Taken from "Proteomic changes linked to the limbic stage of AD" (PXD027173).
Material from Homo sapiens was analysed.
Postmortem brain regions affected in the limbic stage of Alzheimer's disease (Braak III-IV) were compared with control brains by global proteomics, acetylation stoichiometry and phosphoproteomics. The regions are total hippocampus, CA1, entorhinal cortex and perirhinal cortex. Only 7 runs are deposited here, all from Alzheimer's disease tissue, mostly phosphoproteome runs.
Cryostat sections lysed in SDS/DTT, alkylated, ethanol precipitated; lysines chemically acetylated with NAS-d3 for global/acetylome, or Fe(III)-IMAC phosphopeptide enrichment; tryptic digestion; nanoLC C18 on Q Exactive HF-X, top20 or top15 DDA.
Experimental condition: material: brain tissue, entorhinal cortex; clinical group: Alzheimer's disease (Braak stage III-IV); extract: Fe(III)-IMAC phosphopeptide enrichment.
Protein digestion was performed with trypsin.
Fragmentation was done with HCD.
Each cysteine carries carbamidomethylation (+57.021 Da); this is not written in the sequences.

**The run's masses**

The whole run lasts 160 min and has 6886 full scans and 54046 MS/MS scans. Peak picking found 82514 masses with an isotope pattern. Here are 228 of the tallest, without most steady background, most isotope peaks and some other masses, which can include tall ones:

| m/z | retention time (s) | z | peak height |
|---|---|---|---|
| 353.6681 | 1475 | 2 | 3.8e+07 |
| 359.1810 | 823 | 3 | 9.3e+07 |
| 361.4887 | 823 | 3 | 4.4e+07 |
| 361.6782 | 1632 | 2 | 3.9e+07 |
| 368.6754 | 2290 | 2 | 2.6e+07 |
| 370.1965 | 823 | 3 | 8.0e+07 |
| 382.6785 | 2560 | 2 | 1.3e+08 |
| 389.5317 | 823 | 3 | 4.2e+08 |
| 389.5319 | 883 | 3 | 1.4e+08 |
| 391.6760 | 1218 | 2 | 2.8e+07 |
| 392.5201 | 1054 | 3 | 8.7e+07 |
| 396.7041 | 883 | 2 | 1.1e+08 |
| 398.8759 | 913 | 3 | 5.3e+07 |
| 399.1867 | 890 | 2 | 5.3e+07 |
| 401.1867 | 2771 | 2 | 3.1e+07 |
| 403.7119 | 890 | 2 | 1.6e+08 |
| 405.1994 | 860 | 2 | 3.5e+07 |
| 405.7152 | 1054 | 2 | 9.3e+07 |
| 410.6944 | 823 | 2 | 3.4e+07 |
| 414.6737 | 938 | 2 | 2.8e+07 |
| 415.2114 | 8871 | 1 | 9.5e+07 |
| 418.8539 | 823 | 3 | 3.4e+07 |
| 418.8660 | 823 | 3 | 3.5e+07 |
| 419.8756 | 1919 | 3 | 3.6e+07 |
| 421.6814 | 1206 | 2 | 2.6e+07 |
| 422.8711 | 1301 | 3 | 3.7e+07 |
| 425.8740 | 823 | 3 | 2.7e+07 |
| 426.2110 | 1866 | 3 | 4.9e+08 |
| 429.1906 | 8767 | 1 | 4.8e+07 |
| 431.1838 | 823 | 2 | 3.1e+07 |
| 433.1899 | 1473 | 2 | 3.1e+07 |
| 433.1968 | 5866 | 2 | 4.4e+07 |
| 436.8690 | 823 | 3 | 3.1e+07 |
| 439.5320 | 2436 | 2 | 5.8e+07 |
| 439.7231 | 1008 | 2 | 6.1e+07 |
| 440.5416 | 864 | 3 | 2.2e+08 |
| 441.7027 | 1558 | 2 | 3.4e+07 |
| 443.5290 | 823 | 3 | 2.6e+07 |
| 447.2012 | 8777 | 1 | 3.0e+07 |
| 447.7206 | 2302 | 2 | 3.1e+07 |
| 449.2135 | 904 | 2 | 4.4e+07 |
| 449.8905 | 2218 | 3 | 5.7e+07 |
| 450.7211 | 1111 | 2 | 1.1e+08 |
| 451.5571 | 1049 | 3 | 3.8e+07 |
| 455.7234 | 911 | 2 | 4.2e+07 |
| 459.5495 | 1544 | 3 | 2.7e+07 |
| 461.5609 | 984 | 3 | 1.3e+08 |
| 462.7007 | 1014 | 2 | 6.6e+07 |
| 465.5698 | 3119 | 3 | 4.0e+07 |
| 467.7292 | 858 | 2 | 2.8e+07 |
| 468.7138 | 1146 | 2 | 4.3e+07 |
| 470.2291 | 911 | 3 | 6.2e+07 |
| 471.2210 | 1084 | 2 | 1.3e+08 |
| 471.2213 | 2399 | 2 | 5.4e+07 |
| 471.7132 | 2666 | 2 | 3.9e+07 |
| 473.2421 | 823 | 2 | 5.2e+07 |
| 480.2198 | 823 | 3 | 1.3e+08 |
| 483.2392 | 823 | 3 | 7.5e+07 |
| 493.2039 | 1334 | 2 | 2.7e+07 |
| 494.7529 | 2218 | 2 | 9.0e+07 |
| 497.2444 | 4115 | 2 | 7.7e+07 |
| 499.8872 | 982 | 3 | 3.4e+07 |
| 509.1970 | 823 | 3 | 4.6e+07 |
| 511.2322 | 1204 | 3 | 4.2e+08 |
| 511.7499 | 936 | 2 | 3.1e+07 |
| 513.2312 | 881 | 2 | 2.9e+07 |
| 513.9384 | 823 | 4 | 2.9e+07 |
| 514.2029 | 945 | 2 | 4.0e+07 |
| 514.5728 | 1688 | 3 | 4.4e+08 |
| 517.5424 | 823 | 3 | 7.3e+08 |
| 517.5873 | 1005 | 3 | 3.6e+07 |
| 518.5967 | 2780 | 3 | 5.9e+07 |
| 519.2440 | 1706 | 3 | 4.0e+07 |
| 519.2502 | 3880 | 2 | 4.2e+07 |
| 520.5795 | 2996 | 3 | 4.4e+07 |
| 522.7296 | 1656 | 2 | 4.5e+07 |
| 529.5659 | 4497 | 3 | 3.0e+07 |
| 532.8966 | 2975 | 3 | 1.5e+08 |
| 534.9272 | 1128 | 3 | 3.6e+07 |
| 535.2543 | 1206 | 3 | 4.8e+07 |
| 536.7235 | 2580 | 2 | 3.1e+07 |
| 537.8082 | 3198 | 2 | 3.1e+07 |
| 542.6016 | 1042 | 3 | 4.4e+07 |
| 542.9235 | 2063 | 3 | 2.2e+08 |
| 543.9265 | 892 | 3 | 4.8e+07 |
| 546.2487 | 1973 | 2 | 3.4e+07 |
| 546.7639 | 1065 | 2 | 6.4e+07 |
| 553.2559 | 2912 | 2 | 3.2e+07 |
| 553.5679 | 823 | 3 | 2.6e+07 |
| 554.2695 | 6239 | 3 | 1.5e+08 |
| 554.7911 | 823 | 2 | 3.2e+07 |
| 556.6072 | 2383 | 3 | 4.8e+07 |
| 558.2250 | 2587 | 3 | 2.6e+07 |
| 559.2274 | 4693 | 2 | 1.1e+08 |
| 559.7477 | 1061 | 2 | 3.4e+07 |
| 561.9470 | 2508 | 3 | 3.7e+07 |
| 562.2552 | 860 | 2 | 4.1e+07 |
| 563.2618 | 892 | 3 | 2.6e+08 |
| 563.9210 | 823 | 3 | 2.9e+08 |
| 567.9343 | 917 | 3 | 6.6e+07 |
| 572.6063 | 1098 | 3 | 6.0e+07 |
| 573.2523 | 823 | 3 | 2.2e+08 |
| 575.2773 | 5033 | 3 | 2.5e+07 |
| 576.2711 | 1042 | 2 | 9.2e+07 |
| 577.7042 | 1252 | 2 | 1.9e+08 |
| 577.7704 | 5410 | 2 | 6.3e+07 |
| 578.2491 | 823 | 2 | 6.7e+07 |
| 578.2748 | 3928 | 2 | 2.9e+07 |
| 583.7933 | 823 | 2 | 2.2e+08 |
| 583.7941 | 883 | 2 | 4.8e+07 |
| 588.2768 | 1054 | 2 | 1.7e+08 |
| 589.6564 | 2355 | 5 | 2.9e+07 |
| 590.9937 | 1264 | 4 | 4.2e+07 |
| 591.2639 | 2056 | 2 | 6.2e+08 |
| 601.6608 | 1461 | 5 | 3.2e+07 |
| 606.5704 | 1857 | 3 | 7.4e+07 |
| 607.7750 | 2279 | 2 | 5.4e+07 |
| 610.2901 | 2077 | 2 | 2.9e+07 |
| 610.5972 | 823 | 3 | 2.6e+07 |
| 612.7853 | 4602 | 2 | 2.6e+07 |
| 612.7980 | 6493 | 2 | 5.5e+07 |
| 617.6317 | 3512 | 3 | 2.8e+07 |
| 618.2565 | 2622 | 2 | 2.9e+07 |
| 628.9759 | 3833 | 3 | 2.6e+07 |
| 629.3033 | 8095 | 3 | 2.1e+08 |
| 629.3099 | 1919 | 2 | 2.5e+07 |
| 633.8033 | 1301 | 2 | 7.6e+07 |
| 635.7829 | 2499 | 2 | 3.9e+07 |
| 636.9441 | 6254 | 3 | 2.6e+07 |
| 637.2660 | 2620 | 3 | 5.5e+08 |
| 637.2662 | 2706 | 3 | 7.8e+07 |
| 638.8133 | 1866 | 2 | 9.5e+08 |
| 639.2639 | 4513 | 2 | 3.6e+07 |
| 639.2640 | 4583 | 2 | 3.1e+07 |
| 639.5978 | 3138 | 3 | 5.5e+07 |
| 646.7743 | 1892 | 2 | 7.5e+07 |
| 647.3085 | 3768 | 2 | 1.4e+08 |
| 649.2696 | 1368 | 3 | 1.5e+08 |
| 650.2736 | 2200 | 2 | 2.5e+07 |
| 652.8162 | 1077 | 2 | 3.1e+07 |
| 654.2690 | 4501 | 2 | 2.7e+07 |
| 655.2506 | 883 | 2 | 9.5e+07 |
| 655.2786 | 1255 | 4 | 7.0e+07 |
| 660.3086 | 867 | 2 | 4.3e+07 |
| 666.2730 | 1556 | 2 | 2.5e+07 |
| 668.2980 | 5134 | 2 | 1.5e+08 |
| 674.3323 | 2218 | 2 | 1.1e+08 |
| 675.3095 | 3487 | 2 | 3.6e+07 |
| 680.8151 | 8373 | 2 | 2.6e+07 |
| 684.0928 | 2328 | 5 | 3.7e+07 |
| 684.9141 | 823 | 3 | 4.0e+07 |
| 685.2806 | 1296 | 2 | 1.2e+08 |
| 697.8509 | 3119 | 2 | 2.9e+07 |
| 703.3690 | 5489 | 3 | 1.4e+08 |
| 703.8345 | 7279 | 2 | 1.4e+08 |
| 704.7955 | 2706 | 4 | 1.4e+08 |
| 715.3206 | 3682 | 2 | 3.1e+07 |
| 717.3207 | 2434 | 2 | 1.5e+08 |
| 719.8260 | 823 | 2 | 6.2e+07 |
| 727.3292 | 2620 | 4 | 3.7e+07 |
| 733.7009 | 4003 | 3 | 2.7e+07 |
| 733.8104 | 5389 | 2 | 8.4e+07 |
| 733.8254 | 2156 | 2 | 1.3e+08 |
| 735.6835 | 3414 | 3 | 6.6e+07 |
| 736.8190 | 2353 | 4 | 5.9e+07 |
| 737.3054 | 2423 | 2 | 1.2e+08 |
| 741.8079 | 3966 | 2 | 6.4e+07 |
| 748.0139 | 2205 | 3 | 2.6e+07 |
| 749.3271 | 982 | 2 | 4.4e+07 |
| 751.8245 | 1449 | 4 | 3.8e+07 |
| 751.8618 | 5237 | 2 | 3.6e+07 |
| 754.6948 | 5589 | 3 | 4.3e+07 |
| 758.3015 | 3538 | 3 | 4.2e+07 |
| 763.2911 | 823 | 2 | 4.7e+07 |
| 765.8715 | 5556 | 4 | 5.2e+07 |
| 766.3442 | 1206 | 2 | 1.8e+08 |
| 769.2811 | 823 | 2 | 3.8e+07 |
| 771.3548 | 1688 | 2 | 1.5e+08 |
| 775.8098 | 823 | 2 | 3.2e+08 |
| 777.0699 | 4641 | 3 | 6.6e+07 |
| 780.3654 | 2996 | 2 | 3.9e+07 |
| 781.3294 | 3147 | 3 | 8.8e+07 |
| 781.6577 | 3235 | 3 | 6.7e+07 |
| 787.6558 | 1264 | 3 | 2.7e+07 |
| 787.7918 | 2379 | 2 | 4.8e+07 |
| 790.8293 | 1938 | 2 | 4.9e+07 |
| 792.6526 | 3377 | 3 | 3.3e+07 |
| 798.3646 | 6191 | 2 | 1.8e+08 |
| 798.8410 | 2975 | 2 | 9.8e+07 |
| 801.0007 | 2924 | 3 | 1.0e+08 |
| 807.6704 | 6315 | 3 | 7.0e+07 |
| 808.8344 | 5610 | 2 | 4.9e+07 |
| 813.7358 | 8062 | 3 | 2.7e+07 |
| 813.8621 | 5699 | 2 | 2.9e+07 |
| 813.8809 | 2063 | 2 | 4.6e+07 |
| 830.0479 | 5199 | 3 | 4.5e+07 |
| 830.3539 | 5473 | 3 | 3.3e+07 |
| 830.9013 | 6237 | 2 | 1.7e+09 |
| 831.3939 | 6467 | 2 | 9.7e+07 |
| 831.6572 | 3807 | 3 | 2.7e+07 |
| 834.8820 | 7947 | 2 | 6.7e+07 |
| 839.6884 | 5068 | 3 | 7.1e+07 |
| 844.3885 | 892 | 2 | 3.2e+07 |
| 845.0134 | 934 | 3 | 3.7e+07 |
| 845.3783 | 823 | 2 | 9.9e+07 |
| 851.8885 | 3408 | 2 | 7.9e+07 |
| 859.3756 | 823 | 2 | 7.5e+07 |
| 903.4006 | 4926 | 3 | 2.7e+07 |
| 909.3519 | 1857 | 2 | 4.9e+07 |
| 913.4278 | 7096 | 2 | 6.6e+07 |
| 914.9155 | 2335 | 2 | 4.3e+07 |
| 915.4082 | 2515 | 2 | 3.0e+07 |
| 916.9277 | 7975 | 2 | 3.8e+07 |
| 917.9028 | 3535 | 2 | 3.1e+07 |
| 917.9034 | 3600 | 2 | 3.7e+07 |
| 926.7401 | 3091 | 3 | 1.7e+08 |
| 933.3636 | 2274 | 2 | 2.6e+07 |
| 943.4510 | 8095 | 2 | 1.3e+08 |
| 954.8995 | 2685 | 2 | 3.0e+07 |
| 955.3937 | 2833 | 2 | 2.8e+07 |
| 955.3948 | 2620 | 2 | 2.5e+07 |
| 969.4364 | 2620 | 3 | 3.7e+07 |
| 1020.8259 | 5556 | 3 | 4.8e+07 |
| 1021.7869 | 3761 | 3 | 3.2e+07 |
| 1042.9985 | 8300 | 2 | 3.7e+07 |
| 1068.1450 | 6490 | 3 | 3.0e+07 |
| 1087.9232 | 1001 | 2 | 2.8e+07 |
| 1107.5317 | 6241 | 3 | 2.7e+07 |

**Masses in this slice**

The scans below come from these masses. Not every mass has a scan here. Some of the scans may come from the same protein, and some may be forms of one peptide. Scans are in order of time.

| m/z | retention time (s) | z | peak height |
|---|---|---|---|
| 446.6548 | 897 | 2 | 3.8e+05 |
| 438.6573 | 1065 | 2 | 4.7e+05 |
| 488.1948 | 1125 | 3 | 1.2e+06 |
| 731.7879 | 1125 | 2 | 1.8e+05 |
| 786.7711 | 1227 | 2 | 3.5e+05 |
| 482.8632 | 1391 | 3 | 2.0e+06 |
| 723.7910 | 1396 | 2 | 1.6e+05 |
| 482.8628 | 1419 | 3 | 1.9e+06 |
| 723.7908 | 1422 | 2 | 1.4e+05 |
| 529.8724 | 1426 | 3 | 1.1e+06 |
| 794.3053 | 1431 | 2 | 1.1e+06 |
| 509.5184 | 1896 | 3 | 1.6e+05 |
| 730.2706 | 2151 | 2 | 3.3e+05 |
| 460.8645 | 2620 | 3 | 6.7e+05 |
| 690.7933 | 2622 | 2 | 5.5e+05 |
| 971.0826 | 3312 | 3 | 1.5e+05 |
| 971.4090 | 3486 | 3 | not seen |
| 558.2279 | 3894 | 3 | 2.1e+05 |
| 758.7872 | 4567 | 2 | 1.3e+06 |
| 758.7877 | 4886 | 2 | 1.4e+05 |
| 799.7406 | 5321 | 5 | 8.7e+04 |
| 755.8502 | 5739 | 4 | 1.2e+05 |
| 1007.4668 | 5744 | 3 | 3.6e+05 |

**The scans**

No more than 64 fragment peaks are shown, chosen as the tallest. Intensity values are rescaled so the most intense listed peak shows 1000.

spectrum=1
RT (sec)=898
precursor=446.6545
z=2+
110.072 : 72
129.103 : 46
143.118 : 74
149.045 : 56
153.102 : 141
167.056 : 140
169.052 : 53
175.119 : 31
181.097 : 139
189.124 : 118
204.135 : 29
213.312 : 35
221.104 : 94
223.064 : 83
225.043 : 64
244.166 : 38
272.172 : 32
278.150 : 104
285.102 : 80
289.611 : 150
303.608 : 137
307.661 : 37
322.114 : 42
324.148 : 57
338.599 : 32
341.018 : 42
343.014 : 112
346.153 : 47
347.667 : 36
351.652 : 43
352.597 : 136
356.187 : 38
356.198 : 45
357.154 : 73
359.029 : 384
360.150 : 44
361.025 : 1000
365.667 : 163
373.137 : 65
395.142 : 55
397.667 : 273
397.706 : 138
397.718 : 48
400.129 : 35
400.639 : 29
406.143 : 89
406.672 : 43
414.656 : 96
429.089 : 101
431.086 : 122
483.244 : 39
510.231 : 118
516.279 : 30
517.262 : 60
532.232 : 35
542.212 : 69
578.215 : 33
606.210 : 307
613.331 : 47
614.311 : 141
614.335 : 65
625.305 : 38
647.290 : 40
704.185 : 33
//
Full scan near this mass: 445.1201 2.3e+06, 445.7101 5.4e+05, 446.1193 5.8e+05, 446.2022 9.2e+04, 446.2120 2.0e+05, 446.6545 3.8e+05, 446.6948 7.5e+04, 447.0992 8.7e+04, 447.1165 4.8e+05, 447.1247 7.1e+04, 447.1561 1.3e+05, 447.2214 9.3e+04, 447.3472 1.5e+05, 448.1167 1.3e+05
Best hit: M[+15.9949]HDS[+79.9663]HLG [firm]
Protein: Excitatory amino acid transporter 2 (SLC1A2, P43004)
Explained peaks:
- 110.072: imm H
- 189.124: y2
- 221.104: b2-CH4SO
- 285.102: b2
- 303.608: b5-H3PO4 2+
- 324.148: y6-H3PO4 2+
- 352.597: b5 2+
- 360.150: b6-H3PO4 2+
- 373.137: y6 2+
- 397.667: parent-H3PO4 2+
- 400.129: b3
- 414.656: parent-CH4SO 2+
- 510.231: y5-H3PO4
- 606.210: b5-H3PO4
- 647.290: y6-H3PO4
- 704.185: b5

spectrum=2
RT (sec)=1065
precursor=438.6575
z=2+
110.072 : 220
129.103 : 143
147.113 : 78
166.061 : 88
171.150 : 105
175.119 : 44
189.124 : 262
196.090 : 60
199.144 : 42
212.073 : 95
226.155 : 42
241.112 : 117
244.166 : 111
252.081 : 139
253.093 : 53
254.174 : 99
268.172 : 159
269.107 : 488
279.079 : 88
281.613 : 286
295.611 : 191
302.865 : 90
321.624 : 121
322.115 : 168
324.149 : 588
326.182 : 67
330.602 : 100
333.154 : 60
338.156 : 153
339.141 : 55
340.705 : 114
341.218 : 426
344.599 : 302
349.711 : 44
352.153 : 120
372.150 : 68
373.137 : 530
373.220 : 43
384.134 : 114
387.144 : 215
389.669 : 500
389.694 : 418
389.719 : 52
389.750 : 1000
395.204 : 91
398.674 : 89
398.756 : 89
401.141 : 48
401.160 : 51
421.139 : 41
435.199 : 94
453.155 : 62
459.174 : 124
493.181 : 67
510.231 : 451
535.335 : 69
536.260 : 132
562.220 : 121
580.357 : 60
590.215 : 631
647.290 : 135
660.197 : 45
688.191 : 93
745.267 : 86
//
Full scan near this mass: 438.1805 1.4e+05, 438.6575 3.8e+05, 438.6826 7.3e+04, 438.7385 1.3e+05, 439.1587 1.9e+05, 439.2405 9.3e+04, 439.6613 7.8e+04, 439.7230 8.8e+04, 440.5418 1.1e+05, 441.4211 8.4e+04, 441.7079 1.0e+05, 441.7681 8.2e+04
Compared with scan 1, this peptide measures about 15.99 Da lighter. Recurring here: scan 1's y2 and y6 2+. Moved by the same mass, divided by the ion's charge: that scan's b2 to 269.107, b3 to 384.134, b5 to 688.191, b5 2+ to 344.599.
Best hit: MHDS[+79.9663]HLG [firm]
Protein: Excitatory amino acid transporter 2 (SLC1A2, P43004)
Explained peaks:
- 110.072: imm H
- 189.124: y2
- 241.112: a2
- 253.093: int HD
- 269.107: b2
- 295.611: b5-H3PO4 2+
- 324.149: y6-H3PO4 2+
- 326.182: y3
- 344.599: b5 2+
- 352.153: b6-H3PO4 2+
- 373.137: y6 2+
- 384.134: b3
- 389.669: parent-H3PO4 2+
- 395.204: y4-H3PO4
- 401.141: b6 2+
- 453.155: b4-H3PO4
- 493.181: y4
- 510.231: y5-H3PO4
- 590.215: b5-H3PO4
- 647.290: y6-H3PO4
- 660.197: a5
- 688.191: b5
- 745.267: y6

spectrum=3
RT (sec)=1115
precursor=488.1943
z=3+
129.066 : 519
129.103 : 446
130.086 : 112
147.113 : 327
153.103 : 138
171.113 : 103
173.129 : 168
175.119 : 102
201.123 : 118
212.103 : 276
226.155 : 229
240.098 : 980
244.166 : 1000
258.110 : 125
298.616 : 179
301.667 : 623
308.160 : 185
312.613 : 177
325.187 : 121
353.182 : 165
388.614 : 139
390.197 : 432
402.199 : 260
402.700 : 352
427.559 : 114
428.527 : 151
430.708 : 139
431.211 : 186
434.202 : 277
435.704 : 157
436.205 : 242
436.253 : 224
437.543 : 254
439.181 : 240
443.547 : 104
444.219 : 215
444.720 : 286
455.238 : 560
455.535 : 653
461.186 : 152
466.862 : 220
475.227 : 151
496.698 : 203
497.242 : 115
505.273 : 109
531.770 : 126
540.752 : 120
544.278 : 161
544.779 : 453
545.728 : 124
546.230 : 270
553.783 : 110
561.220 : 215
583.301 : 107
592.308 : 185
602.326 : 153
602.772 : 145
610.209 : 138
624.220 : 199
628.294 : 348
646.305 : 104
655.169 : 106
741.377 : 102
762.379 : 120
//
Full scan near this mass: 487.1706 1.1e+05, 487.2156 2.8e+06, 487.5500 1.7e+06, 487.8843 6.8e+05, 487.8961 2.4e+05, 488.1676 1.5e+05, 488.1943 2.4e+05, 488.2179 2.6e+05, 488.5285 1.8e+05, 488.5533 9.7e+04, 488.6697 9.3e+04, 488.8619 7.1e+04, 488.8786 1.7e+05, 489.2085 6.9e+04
Best hit: M[+15.9949]HDSHLGS[+79.9663]EEPK [firm]
Protein: Excitatory amino acid transporter 2 (SLC1A2, P43004)
Explained peaks:
- 129.103: y1-H2O
- 130.086: y1-NH3
- 147.113: y1
- 226.155: y2-H2O
- 244.166: y2
- 312.613: b5 2+
- 439.181: y11 3+
- 455.535: parent-H3PO4 3+
- 466.862: parent-CH4SO 3+
- 496.698: b9-H3PO4 2+
- 540.752: y10-H3PO4 2+
- 561.220: b10-H3PO4 2+
- 610.209: b10 2+
- 624.220: b5
- 628.294: y6-H3PO4
- 741.377: y7-H3PO4

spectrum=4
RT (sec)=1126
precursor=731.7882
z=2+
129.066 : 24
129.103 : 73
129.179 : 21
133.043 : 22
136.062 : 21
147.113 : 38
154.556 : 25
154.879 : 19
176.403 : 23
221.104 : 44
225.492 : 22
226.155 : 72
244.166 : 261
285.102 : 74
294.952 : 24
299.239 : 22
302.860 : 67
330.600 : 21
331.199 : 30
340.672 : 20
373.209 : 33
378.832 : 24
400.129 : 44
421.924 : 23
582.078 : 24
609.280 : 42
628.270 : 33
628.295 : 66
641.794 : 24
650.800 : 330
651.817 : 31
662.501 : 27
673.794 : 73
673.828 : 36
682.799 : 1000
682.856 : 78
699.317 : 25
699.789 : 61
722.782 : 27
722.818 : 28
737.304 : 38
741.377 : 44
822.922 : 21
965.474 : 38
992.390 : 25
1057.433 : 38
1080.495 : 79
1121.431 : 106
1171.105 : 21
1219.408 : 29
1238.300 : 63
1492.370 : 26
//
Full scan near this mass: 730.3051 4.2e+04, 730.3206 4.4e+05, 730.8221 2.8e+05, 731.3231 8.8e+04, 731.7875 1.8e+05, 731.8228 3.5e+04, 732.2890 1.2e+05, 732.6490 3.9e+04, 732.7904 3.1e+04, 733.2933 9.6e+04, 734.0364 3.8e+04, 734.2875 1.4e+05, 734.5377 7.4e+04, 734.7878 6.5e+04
Best hit: M[+15.9949]HDSHLGS[+79.9663]EEPK [firm]
Protein: Excitatory amino acid transporter 2 (SLC1A2, P43004)
Explained peaks:
- 129.103: y1-H2O
- 147.113: y1
- 221.104: b2-CH4SO
- 226.155: y2-H2O
- 244.166: y2
- 285.102: b2
- 373.209: y3
- 400.129: b3
- 609.280: y11-H3PO4 2+
- 628.295: y6-H3PO4
- 682.799: parent-H3PO4 2+
- 699.789: parent-CH4SO 2+
- 722.782: parent-H2O 2+
- 737.304: b6
- 741.377: y7-H3PO4
- 965.474: y9-H3PO4
- 992.390: b9-H3PO4
- 1080.495: y10-H3PO4
- 1121.431: b10-H3PO4
- 1219.408: b10

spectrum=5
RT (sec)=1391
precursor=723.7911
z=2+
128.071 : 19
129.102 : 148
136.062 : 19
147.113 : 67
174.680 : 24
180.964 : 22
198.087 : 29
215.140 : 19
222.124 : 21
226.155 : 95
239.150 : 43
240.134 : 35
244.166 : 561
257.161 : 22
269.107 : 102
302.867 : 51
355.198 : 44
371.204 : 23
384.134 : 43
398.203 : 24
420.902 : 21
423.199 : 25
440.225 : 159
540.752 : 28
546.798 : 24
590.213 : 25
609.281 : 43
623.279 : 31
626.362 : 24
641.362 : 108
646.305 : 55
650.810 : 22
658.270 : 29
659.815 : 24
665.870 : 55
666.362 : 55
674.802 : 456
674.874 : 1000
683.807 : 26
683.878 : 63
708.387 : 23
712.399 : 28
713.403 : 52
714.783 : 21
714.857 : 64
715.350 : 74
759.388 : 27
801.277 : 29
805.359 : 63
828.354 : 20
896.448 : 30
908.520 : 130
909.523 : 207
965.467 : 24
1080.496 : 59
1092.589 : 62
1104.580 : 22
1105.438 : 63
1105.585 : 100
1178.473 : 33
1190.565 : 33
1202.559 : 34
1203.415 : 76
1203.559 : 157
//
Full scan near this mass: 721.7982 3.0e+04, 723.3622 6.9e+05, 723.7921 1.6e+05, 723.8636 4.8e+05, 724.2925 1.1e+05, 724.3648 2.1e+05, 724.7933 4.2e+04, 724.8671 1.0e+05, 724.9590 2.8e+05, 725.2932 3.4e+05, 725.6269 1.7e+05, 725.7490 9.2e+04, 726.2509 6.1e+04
Compared with scan 4, the neutral mass is about 15.99 Da lighter. Shared peaks include that scan's y1 and y2. Moved by the same mass: scan 4's b2 to 269.107, b3 to 384.134, b10 to 1203.415.
Best hit: MHDS[+79.9663]HLGSEEPK [firm]
Protein: Excitatory amino acid transporter 2 (SLC1A2, P43004)
Explained peaks:
- 129.102: y1-H2O
- 147.113: y1
- 226.155: y2-H2O
- 244.166: y2
- 269.107: b2
- 355.198: y3-H2O
- 384.134: b3
- 540.752: y10-H3PO4 2+
- 590.213: b5-H3PO4
- 609.281: y11-H3PO4 2+
- 646.305: y6
- 658.270: y11 2+
- 674.802: parent-H3PO4 2+
- 714.783: parent-H2O 2+
- 759.388: y7
- 801.277: b6
- 896.448: y8
- 965.467: y9-H3PO4
- 1080.496: y10-H3PO4
- 1105.438: b10-H3PO4
- 1178.473: y10
- 1203.415: b10

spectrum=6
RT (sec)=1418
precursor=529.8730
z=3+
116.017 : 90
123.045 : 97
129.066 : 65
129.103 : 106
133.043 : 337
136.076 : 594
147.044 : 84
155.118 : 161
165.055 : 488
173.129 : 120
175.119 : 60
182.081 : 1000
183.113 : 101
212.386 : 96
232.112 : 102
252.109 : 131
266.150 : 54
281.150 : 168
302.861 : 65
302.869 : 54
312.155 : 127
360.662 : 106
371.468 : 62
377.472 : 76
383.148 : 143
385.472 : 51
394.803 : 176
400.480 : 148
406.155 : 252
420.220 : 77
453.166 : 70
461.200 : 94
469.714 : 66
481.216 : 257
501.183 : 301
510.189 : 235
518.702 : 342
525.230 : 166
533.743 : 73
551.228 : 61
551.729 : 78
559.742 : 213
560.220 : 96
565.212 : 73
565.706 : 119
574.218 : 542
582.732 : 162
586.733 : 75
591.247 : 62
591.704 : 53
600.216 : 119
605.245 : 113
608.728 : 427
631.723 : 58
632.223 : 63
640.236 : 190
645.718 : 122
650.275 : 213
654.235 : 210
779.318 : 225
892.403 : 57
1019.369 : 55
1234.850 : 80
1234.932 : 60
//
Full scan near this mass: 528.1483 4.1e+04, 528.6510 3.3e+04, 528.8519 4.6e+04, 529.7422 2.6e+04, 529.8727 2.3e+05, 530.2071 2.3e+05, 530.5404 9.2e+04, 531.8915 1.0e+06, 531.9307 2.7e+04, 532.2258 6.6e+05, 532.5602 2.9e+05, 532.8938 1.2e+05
Best hit: NHRES[+79.9663]NSNQCVY [good]; or NHRESNS[+79.9663]NQCVY [speculative]
Protein: Excitatory amino acid transporter 2 (SLC1A2, P43004)
Explained peaks for the leading candidate:
- 133.043: imm C(cam)
- 136.076: imm Y
- 182.081: y1
- 252.109: b2
- 281.150: y2
- 360.662: b6-H3PO4 2+
- 453.166: b7 2+
- 461.200: b8-H3PO4 2+
- 501.183: b8-H2O 2+
- 510.189: b8 2+
- 525.230: b9-H3PO4 2+
- 551.228: y4-H2O
- 565.212: b9-H2O 2+
- 565.706: b9-NH3 2+
- 574.218: b9 2+
- 605.245: b10-H3PO4 2+
- 645.718: b10-NH3 2+
- 654.235: b10 2+
- 1019.369: b8

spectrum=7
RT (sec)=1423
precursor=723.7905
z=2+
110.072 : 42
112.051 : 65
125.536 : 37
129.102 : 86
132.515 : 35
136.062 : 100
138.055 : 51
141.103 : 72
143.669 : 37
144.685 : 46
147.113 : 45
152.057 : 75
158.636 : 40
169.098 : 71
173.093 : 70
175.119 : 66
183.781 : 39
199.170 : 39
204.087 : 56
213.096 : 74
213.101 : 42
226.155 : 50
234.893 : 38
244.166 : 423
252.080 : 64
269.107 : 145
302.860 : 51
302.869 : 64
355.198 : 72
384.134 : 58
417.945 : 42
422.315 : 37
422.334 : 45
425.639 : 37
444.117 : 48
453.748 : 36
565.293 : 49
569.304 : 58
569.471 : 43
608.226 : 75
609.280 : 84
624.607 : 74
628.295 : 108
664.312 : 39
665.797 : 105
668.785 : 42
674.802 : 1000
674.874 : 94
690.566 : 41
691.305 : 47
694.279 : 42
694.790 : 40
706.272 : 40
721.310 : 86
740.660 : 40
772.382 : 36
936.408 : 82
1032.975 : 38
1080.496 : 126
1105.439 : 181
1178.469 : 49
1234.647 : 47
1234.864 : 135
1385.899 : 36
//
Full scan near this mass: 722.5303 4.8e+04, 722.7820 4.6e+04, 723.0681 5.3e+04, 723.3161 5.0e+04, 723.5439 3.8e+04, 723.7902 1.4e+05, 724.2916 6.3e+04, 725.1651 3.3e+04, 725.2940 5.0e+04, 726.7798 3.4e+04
Same precursor as scan 5. A modification may sit on another residue here, which would move the fragments between the two sites. Recurring here: scan 5's b2, b3, y1, y2 and y10.
Best hit: MHDSHLGS[+79.9663]EEPK [firm]
Protein: Excitatory amino acid transporter 2 (SLC1A2, P43004)
Explained peaks:
- 110.072: imm H
- 129.102: y1-H2O
- 147.113: y1
- 226.155: y2-H2O
- 244.166: y2
- 269.107: b2
- 355.198: y3-H2O
- 384.134: b3
- 608.226: b5
- 609.280: y11-H3PO4 2+
- 628.295: y6-H3PO4
- 674.802: parent-H3PO4 2+
- 721.310: b6
- 1080.496: y10-H3PO4
- 1105.439: b10-H3PO4
- 1178.469: y10

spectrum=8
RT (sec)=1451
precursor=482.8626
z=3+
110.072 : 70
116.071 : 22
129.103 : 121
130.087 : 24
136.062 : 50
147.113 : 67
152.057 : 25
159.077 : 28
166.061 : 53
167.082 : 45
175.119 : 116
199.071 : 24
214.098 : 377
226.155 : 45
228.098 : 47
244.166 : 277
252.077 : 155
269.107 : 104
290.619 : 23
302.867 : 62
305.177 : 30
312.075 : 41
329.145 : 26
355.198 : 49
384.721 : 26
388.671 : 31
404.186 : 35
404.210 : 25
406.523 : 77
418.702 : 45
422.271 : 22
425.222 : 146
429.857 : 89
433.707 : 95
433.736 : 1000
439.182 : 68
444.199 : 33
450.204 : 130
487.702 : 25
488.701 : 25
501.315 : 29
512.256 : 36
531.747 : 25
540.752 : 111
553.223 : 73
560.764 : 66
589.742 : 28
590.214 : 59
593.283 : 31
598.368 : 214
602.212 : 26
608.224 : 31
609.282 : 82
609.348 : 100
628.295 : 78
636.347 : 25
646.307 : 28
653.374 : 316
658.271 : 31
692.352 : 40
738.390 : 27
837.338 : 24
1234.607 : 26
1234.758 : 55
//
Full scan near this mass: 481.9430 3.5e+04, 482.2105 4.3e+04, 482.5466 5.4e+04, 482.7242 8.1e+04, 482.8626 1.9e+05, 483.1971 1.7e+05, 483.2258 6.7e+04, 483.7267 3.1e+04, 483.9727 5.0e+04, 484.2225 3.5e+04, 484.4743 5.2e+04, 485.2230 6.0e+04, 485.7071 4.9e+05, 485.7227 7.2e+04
The same neutral mass as scan 7, in a different charge state and at about the same time. Recurring here: that scan's b2, b5, y1 and y2.
Best hit: MHDSHLGS[+79.9663]EEPK [fair]; or MHDS[+79.9663]HLGSEEPK [speculative]
Protein: Excitatory amino acid transporter 2 (SLC1A2, P43004)
Explained peaks for the leading candidate:
- 110.072: imm H
- 129.103: y1-H2O
- 130.087: y1-NH3
- 147.113: y1
- 226.155: y2-H2O
- 244.166: y2
- 269.107: b2
- 355.198: y3-H2O
- 439.182: y11 3+
- 450.204: parent-H3PO4 3+
- 540.752: y10-H3PO4 2+
- 553.223: b10-H3PO4 2+
- 589.742: y10 2+
- 590.214: b5-H2O
- 602.212: b10 2+
- 608.224: b5
- 609.282: y11-H3PO4 2+
- 628.295: y6-H3PO4
- 658.271: y11 2+

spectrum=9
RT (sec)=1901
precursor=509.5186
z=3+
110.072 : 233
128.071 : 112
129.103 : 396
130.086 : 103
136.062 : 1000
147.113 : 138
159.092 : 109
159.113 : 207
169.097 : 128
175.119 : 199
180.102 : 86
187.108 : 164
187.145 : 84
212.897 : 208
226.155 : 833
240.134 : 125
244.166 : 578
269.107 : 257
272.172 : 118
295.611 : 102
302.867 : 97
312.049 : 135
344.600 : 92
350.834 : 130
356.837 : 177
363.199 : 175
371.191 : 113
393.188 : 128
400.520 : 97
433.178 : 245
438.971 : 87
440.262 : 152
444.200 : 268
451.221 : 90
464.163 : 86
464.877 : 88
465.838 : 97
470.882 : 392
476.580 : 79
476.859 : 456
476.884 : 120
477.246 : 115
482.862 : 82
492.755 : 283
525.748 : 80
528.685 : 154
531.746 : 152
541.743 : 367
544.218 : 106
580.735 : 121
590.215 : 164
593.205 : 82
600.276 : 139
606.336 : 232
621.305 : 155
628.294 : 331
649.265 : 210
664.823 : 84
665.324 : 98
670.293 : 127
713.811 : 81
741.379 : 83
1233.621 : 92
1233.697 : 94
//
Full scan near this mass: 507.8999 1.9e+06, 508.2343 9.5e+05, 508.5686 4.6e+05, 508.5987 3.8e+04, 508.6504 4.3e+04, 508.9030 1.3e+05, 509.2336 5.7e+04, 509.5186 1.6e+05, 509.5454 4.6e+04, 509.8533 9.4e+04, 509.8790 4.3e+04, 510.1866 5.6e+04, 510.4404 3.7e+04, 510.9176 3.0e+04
Relative to scan 5, this peptide measures about 79.97 Da heavier. Shared peaks include scan 5's b2, y1 and y2.
Best hit: MHDS[+79.9663]HLGS[+79.9663]EEPK [firm]
Protein: Excitatory amino acid transporter 2 (SLC1A2, P43004)
Explained peaks:
- 110.072: imm H
- 129.103: y1-H2O
- 130.086: y1-NH3
- 147.113: y1
- 187.108: y3 2+
- 226.155: y2-H2O
- 244.166: y2
- 269.107: b2
- 295.611: b5-H3PO4 2+
- 344.600: b5 2+
- 371.191: y7-H3PO4 2+
- 464.163: b8-H3PO4 2+
- 465.838: y11 3+
- 476.859: parent-H3PO4 3+
- 528.685: b9-H3PO4 2+
- 580.735: y10-H3PO4 2+
- 590.215: b5-H3PO4
- 593.205: b10-H3PO4 2+
- 628.294: y6-H3PO4
- 649.265: y11-H3PO4 2+
- 741.379: y7-H3PO4

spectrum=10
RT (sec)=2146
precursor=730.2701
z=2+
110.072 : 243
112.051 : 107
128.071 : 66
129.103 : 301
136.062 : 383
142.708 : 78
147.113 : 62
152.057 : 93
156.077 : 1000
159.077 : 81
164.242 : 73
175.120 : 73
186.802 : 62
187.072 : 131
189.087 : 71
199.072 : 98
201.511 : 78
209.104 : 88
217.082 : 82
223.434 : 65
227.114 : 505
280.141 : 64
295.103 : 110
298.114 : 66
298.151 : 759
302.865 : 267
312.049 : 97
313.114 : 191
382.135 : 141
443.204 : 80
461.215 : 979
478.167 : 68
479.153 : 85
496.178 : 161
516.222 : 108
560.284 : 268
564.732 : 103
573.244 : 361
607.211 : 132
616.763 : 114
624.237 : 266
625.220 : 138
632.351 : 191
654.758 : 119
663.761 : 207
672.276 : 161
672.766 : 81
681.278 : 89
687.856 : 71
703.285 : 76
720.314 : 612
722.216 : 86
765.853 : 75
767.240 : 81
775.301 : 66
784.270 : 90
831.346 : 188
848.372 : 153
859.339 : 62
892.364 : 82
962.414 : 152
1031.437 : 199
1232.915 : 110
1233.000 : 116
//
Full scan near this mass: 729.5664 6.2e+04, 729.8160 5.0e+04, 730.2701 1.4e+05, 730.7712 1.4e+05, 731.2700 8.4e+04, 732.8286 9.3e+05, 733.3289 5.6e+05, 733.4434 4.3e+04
Best hit: ESNS[+79.9663]NQCVYAAH [firm]
Protein: Excitatory amino acid transporter 2 (SLC1A2, P43004)
Explained peaks:
- 110.072: imm H
- 156.077: y1
- 189.087: a2
- 199.072: b2-H2O
- 209.104: y2-H2O
- 217.082: b2
- 227.114: y2
- 280.141: y3-H2O
- 298.151: y3
- 313.114: b3-H2O
- 443.204: y4-H2O
- 461.215: y4
- 516.222: y9-H3PO4 2+
- 560.284: y5
- 573.244: y10-H3PO4 2+
- 616.763: y11-H3PO4 2+
- 681.278: parent-H3PO4 2+
- 720.314: y6
- 722.216: b6-H2O
- 831.346: y7-NH3
- 848.372: y7
- 962.414: y8
- 1031.437: y9-H3PO4

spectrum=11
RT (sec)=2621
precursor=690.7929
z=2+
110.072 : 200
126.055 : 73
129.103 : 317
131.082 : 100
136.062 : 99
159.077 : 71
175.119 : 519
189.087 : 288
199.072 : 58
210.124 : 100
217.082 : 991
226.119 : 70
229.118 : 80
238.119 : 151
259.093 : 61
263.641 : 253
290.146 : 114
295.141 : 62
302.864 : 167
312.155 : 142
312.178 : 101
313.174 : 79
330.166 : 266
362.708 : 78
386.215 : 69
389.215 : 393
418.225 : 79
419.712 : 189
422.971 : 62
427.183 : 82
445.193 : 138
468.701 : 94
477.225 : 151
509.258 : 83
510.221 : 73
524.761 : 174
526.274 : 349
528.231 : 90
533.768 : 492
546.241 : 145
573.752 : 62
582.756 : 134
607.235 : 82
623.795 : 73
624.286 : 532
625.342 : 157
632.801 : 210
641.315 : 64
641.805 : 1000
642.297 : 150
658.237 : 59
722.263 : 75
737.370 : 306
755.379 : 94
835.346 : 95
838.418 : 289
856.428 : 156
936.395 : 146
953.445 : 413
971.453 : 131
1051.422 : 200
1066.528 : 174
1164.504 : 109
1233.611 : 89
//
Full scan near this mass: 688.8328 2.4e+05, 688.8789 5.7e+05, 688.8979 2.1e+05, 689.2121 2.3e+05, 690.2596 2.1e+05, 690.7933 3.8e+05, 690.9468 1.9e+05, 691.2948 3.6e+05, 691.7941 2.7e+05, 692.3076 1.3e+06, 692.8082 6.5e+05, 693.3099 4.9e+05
Best hit: SELDTIDS[+79.9663]QHR [firm]
Protein: Excitatory amino acid transporter 2 (SLC1A2, P43004)
Explained peaks:
- 110.072: imm H
- 175.119: y1
- 189.087: a2
- 199.072: b2-H2O
- 217.082: b2
- 229.118: int LD
- 312.155: b3-H2O
- 312.178: y2
- 330.166: b3
- 419.712: y7-H3PO4 2+
- 427.183: b4-H2O
- 445.193: b4
- 468.701: y7 2+
- 477.225: y8-H3PO4 2+
- 509.258: y4-H3PO4
- 528.231: b5-H2O
- 533.768: y9-H3PO4 2+
- 546.241: b5
- 573.752: y9-H2O 2+
- 582.756: y9 2+
- 607.235: y4
- 624.286: y5-H3PO4
- 641.315: b6-H2O
- 641.805: parent-H3PO4 2+
- 722.263: y5
- 737.370: y6-H3PO4
- 835.346: y6
- 838.418: y7-H3PO4
- 936.395: y7
- 953.445: y8-H3PO4
- 1051.422: y8
- 1066.528: y9-H3PO4
- 1164.504: y9

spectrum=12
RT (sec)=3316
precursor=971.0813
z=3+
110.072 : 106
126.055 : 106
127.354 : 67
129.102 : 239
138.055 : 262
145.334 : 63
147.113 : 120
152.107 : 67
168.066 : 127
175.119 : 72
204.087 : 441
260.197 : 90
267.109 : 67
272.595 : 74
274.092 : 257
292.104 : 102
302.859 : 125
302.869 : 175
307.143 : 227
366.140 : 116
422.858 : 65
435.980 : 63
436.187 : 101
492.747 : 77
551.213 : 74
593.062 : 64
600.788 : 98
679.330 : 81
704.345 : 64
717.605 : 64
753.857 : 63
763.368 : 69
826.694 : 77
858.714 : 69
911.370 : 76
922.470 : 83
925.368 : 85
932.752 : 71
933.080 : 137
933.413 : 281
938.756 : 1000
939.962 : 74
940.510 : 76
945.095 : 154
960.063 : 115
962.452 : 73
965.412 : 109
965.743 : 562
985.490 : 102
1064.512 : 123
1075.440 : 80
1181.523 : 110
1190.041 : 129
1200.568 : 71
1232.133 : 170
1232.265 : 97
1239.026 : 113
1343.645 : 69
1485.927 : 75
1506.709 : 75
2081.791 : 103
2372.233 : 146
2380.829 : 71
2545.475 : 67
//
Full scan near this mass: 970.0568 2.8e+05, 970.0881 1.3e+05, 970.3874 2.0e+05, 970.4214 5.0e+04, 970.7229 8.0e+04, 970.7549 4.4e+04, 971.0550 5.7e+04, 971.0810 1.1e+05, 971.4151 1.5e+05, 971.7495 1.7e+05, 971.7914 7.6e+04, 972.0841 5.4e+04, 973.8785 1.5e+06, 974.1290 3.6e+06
Best hit: NHRESNSNQCVY[+79.9663]AAHNSVIVDECK [tentative]; or NHRES[+79.9663]NSNQCVYAAHNSVIVDECK [speculative]; or NHRESNS[+79.9663]NQCVYAAHNSVIVDECK [speculative]
Protein: Excitatory amino acid transporter 2 (SLC1A2, P43004)
Explained peaks for the leading candidate:
- 110.072: imm H
- 129.102: y1-H2O
- 147.113: y1
- 307.143: y2
- 436.187: y3
- 551.213: y4
- 600.788: y10 2+
- 763.368: y6
- 965.412: parent-NH3 3+
- 1200.568: y10

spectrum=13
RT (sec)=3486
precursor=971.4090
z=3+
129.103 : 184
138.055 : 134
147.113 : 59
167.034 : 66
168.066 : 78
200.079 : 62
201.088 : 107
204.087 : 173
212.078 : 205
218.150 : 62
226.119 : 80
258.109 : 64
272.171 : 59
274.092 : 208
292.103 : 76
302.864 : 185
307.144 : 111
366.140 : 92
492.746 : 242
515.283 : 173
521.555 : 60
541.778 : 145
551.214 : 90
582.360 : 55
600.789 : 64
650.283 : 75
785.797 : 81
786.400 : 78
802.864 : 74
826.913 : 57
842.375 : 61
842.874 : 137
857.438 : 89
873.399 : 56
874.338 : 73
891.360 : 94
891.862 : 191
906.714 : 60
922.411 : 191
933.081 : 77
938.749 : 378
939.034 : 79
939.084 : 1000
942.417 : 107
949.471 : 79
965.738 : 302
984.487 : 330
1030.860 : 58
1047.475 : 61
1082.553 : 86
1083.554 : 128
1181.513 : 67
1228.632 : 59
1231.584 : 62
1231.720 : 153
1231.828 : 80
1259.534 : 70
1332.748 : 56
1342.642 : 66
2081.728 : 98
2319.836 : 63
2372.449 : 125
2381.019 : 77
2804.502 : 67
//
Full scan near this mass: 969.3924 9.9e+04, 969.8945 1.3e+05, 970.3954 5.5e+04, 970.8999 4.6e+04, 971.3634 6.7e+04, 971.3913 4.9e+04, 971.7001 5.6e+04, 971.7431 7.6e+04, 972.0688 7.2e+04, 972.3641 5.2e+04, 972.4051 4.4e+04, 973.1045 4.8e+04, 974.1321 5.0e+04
Best hit: N[+0.9840]HRESNSNQCVY[+79.9663]AAHNSVIVDECK [speculative]; or NHRESNSN[+0.9840]QCVY[+79.9663]AAHNSVIVDECK [speculative]; or NHRESN[+0.9840]SNQCVY[+79.9663]AAHNSVIVDECK [speculative]; or NHRESNSNQ[+0.9840]CVY[+79.9663]AAHNSVIVDECK [speculative]
Protein: Excitatory amino acid transporter 2 (SLC1A2, P43004)
Explained peaks for the leading candidate:
- 129.103: y1-H2O
- 147.113: y1
- 307.144: y2
- 551.214: y4
- 600.789: y10 2+
- 650.283: y5
- 785.797: b12 2+
- 842.874: y14 2+
- 938.749: parent-H3PO4 3+
- 939.084: parent-H3PO4 3+ isotope
- 949.471: y8
- 965.738: parent-NH3 3+
- 1181.513: b20 2+
- 1342.642: y12

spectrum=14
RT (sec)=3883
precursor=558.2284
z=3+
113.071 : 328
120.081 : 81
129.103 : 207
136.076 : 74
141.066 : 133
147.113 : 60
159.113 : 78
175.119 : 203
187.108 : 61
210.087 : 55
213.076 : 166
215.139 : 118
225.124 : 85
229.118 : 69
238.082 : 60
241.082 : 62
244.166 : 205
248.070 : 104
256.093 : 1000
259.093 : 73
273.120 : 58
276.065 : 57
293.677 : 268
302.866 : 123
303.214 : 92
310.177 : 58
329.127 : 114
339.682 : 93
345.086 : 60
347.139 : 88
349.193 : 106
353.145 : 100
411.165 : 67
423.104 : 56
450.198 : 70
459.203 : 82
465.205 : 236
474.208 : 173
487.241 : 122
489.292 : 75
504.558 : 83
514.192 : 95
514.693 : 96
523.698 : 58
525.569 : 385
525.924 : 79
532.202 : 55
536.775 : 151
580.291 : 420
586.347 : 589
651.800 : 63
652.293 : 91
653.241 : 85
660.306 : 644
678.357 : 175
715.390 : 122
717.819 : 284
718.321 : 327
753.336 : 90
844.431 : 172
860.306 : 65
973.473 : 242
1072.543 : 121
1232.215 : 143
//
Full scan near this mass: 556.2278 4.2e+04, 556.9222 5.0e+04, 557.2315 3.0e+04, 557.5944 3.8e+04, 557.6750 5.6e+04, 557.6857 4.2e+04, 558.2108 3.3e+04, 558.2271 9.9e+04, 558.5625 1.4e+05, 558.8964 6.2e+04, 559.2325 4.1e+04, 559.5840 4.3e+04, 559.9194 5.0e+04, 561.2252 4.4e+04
Best hit: S[+79.9663]ADCSVEEEPWKR [firm]
Protein: Excitatory amino acid transporter 2 (SLC1A2, P43004)
Explained peaks:
- 141.066: b2-H3PO4
- 159.113: int SV-CO
- 175.119: y1
- 187.108: int SV
- 229.118: int VE
- 241.082: int EE-H2O
- 248.070: int CS
- 256.093: b3-H3PO4
- 259.093: int EE
- 276.065: int DC
- 293.677: y4 2+
- 303.214: y2
- 329.127: int CSV-H2O
- 347.139: int CSV
- 349.193: y5-H2O 2+
- 487.241: y7 2+
- 489.292: y3
- 525.569: parent-H3PO4 3+
- 536.775: y8 2+
- 580.291: y9 2+
- 586.347: y4
- 660.306: y10 2+
- 715.390: y5
- 717.819: y11 2+
- 718.321: y11 2+ isotope
- 753.336: y12 2+
- 844.431: y6
- 860.306: b8-H3PO4
- 973.473: y7
- 1072.543: y8

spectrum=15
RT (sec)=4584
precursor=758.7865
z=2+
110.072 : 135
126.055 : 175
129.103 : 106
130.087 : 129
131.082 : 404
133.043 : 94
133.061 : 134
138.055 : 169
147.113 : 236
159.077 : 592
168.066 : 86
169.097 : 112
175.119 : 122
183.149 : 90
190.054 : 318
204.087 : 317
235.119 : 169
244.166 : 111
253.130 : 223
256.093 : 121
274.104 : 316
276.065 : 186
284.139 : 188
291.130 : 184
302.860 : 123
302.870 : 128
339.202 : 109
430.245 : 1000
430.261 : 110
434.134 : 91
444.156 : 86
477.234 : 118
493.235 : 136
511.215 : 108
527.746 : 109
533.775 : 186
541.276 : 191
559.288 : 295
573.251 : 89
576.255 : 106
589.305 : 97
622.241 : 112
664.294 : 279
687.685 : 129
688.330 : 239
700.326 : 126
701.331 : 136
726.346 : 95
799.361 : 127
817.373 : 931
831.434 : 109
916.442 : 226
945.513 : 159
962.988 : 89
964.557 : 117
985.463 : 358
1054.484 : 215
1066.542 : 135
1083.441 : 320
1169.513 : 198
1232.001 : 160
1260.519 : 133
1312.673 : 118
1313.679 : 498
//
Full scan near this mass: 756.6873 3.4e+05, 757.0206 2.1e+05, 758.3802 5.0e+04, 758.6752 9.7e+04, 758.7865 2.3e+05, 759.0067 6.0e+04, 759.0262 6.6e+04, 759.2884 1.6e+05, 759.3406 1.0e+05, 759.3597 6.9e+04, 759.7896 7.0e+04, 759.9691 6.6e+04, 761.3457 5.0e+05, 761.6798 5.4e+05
Compared with scan 14, this peptide measures about 156.10 Da lighter. Shifted by that mass: scan 14's y2 to 147.113 (y1 here), y4 to 430.245 (y3 here), y5 to 559.288 (y4 here), y6 to 688.330 (y5 here), y7 to 817.373 (y6 here).
Best hit: SADCS[+79.9663]VEEEPWK [firm]
Protein: Excitatory amino acid transporter 2 (SLC1A2, P43004)
Explained peaks:
- 129.103: y1-H2O
- 130.087: y1-NH3
- 131.082: a2
- 133.043: imm C(cam)
- 147.113: y1
- 159.077: b2
- 256.093: b3-H2O
- 274.104: b3
- 276.065: int DC
- 284.139: int PW
- 430.245: y3
- 434.134: b4
- 493.235: y8-H3PO4 2+
- 541.276: y4-H2O
- 559.288: y4
- 573.251: y9-H3PO4 2+
- 622.241: y9 2+
- 688.330: y5
- 799.361: y6-H2O
- 817.373: y6
- 916.442: y7
- 985.463: y8-H3PO4
- 1083.441: y8
- 1260.519: y10-H3PO4

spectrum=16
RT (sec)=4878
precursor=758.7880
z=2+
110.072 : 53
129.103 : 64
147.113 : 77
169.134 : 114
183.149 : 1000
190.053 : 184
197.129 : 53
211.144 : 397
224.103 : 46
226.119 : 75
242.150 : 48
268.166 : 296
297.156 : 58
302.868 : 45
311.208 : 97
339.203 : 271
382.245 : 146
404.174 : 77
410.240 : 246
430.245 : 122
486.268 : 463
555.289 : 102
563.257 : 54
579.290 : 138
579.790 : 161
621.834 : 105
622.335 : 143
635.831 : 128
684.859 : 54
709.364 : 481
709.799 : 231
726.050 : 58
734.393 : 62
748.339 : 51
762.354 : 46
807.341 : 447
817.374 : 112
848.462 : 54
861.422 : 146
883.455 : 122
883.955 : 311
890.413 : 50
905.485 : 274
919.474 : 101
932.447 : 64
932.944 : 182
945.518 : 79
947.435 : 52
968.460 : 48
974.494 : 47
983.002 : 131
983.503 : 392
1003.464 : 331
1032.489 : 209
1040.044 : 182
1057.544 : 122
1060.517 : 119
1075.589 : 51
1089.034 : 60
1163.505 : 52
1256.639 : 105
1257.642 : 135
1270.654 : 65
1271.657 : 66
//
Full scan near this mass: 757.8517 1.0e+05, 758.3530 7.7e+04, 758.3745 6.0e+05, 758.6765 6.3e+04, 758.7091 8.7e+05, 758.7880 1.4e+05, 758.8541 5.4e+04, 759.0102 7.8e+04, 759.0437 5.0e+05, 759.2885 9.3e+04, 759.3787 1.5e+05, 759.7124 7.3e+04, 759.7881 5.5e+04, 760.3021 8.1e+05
The same precursor as scan 15, but 5 min later. A modification may sit on another residue here, which would move the fragments between the two sites. Shared peaks include scan 15's y1, y3 and y6.
Best hit: S[+79.9663]ADCSVEEEPWK [good]
Protein: Excitatory amino acid transporter 2 (SLC1A2, P43004)
Explained peaks:
- 129.103: y1-H2O
- 147.113: y1
- 430.245: y3
- 709.799: parent-H3PO4 2+
- 817.374: y6
- 1163.505: y9

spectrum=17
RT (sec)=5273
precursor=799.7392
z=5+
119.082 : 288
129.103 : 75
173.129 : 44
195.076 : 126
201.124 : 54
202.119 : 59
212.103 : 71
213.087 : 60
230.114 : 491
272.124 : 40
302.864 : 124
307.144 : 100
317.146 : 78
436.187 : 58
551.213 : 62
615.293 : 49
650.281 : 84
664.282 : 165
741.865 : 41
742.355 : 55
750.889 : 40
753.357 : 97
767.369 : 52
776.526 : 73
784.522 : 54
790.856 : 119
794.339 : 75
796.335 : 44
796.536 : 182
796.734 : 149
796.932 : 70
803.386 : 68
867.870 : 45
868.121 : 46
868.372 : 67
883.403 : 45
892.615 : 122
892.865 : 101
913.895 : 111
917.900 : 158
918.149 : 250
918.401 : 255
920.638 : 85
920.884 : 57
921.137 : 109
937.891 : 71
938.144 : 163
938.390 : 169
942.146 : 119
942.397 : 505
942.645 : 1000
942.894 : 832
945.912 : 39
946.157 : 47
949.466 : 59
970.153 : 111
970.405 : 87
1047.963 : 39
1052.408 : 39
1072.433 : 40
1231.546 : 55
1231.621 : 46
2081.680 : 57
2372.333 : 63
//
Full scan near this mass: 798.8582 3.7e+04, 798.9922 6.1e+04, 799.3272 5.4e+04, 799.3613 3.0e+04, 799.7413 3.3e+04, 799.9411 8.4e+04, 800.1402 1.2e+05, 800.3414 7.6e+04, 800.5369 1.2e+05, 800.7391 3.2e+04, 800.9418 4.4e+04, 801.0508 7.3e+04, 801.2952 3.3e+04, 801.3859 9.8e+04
Best hit: TQSIYDDMKNHRES[+79.9663]NSNQCVYAAHN[+0.9840]SVIVDECK via the M+1 peak [speculative]; or TQSIYDDMKNHRES[+79.9663]NSN[+0.9840]QCVYAAHNSVIVDECK via the M+1 peak [speculative]; or TQSIYDDMKNHRES[+79.9663]N[+0.9840]SNQCVYAAHNSVIVDECK via the M+1 peak [speculative]; or TQSIYDDMKN[+0.9840]HRES[+79.9663]NSNQCVYAAHNSVIVDECK via the M+1 peak [speculative]
Protein: Excitatory amino acid transporter 2 (SLC1A2, P43004), if the peptide is right
Explained peaks for the leading candidate:
- 129.103: y1-H2O
- 202.119: a2
- 212.103: b2-H2O
- 213.087: b2-NH3
- 230.114: b2
- 307.144: y2
- 317.146: b3
- 436.187: y3
- 551.213: y4
- 650.281: y5
- 803.386: y14 2+
- 883.403: y15 2+
- 949.466: y8
- 1047.963: y18 2+

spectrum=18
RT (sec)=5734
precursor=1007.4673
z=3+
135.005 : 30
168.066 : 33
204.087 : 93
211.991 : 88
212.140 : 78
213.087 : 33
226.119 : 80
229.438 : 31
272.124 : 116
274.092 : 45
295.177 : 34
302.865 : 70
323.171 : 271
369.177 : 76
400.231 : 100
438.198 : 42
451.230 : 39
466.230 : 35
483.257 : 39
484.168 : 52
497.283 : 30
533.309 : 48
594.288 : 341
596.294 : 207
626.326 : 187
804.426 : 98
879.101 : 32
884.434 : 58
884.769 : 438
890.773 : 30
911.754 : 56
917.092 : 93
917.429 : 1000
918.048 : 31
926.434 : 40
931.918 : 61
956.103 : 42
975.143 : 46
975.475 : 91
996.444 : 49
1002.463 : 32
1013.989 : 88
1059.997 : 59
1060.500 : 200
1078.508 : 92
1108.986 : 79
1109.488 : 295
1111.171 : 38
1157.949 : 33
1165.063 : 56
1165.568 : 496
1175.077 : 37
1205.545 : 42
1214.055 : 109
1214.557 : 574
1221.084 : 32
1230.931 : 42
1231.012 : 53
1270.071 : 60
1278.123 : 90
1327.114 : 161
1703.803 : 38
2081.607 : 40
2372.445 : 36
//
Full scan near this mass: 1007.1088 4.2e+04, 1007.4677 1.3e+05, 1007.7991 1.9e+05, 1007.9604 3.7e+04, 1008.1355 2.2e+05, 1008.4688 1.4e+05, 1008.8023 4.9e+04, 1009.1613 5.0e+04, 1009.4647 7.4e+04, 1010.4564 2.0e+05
Best hit: VGDPPQPLPEEPMEVQGAERAS[+79.9663]PEPQR [good]
Protein: Large proline-rich protein BAG6 (BAG6, P46379)
Explained peaks:
- 272.124: b3
- 369.177: b4
- 400.231: y3
- 466.230: b5
- 594.288: b6
- 626.326: y5
- 804.426: b8
- 917.092: y24 3+
- 1059.997: y19-H3PO4 2+
- 1108.986: y19 2+
- 1165.063: y21-H3PO4 2+
- 1205.545: y21-NH3 2+
- 1214.055: y21 2+

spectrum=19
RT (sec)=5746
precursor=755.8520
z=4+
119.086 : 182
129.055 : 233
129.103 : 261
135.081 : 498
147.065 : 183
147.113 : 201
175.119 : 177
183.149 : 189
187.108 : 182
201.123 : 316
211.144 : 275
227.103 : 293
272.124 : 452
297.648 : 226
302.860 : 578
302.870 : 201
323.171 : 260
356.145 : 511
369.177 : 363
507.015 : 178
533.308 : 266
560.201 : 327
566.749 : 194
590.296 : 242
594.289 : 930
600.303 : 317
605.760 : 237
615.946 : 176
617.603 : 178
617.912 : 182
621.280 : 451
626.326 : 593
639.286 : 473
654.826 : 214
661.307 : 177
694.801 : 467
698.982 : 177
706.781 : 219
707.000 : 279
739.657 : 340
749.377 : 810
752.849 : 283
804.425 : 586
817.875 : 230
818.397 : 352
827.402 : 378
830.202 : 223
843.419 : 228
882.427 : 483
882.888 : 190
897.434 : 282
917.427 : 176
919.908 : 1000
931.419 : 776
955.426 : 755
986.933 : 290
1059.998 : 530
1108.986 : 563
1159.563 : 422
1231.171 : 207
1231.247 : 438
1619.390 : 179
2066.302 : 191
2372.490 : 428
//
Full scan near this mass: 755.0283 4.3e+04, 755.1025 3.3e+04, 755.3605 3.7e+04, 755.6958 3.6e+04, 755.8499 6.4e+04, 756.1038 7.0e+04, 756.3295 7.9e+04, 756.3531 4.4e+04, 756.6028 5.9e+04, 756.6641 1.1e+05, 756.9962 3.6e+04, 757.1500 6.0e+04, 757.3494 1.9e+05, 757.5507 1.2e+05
The same neutral mass as scan 18, at another charge and at about the same time. Recurring here: that scan's b3, b4, b6, b8, y5 and y19 2+.
Best hit: VGDPPQPLPEEPMEVQGAERAS[+79.9663]PEPQR [good]
Protein: Large proline-rich protein BAG6 (BAG6, P46379)
Explained peaks:
- 129.103: a2
- 175.119: y1
- 183.149: int PL-CO
- 211.144: int PL
- 227.103: int PE
- 272.124: b3
- 323.171: int PPQ
- 356.145: int PEE
- 369.177: b4
- 533.308: int PPQPL
- 566.749: y9-NH3 2+
- 590.296: y11-H3PO4 2+
- 594.289: b6
- 621.280: y16 3+
- 626.326: y5
- 639.286: y11 2+
- 694.801: y12-NH3 2+
- 739.657: y19 3+
- 752.849: y13 2+
- 804.425: b8
- 882.427: y16-H3PO4 2+
- 882.888: y15 2+
- 931.419: y16 2+
- 986.933: y17-H2O 2+
- 1059.998: y19-H3PO4 2+
- 1108.986: y19 2+
- 1159.563: b11

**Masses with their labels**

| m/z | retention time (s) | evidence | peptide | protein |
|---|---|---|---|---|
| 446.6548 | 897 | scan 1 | M[+15.9949]HDS[+79.9663]HLG | SLC1A2 |
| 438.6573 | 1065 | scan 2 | MHDS[+79.9663]HLG | SLC1A2 |
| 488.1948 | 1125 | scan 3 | M[+15.9949]HDSHLGS[+79.9663]EEPK | SLC1A2 |
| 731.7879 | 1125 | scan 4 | M[+15.9949]HDSHLGS[+79.9663]EEPK | SLC1A2 |
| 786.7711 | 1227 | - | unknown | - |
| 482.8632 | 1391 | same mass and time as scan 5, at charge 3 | MHDS[+79.9663]HLGSEEPK | SLC1A2 |
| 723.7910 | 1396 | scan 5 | MHDS[+79.9663]HLGSEEPK | SLC1A2 |
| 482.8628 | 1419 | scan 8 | MHDSHLGS[+79.9663]EEPK (site uncertain) | SLC1A2 |
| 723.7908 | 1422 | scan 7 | MHDSHLGS[+79.9663]EEPK | SLC1A2 |
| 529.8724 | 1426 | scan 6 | NHRES[+79.9663]NSNQCVY (site uncertain) | SLC1A2 |
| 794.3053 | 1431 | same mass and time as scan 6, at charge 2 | NHRES[+79.9663]NSNQCVY (site uncertain) | SLC1A2 |
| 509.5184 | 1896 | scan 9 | MHDS[+79.9663]HLGS[+79.9663]EEPK | SLC1A2 |
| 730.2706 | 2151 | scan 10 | ESNS[+79.9663]NQCVYAAH | SLC1A2 |
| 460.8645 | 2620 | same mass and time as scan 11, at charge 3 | SELDTIDS[+79.9663]QHR | SLC1A2 |
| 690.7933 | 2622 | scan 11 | SELDTIDS[+79.9663]QHR | SLC1A2 |
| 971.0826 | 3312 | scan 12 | NHRESNSNQCVY[+79.9663]AAHNSVIVDECK (site uncertain) | SLC1A2 |
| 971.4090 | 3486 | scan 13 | N[+0.9840]HRESNSNQCVY[+79.9663]AAHNSVIVDECK (uncertain) | SLC1A2 |
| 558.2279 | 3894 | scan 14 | S[+79.9663]ADCSVEEEPWKR | SLC1A2 |
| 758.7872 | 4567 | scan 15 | SADCS[+79.9663]VEEEPWK | SLC1A2 |
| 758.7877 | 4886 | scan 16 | S[+79.9663]ADCSVEEEPWK | SLC1A2 |
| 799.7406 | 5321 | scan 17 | TQSIYDDMKNHRES[+79.9663]NSNQCVYAAHN[+0.9840]SVIVDECK via the M+1 peak (only a guess) | SLC1A2, if the peptide is right |
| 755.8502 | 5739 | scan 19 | VGDPPQPLPEEPMEVQGAERAS[+79.9663]PEPQR | BAG6 |
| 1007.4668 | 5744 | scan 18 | VGDPPQPLPEEPMEVQGAERAS[+79.9663]PEPQR | BAG6 |

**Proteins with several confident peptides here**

- Scans 1, 2, 3, 4, 5, 6, 7, 8, 9, 10, 11, 12, 13, 14, 15 and 16: 8 peptides of Excitatory amino acid transporter 2 (SLC1A2, P43004). These scans cover residues 18-29, 499-509, 528-551 and 560-572 of its 574 residues. Scan 17 may belong here too.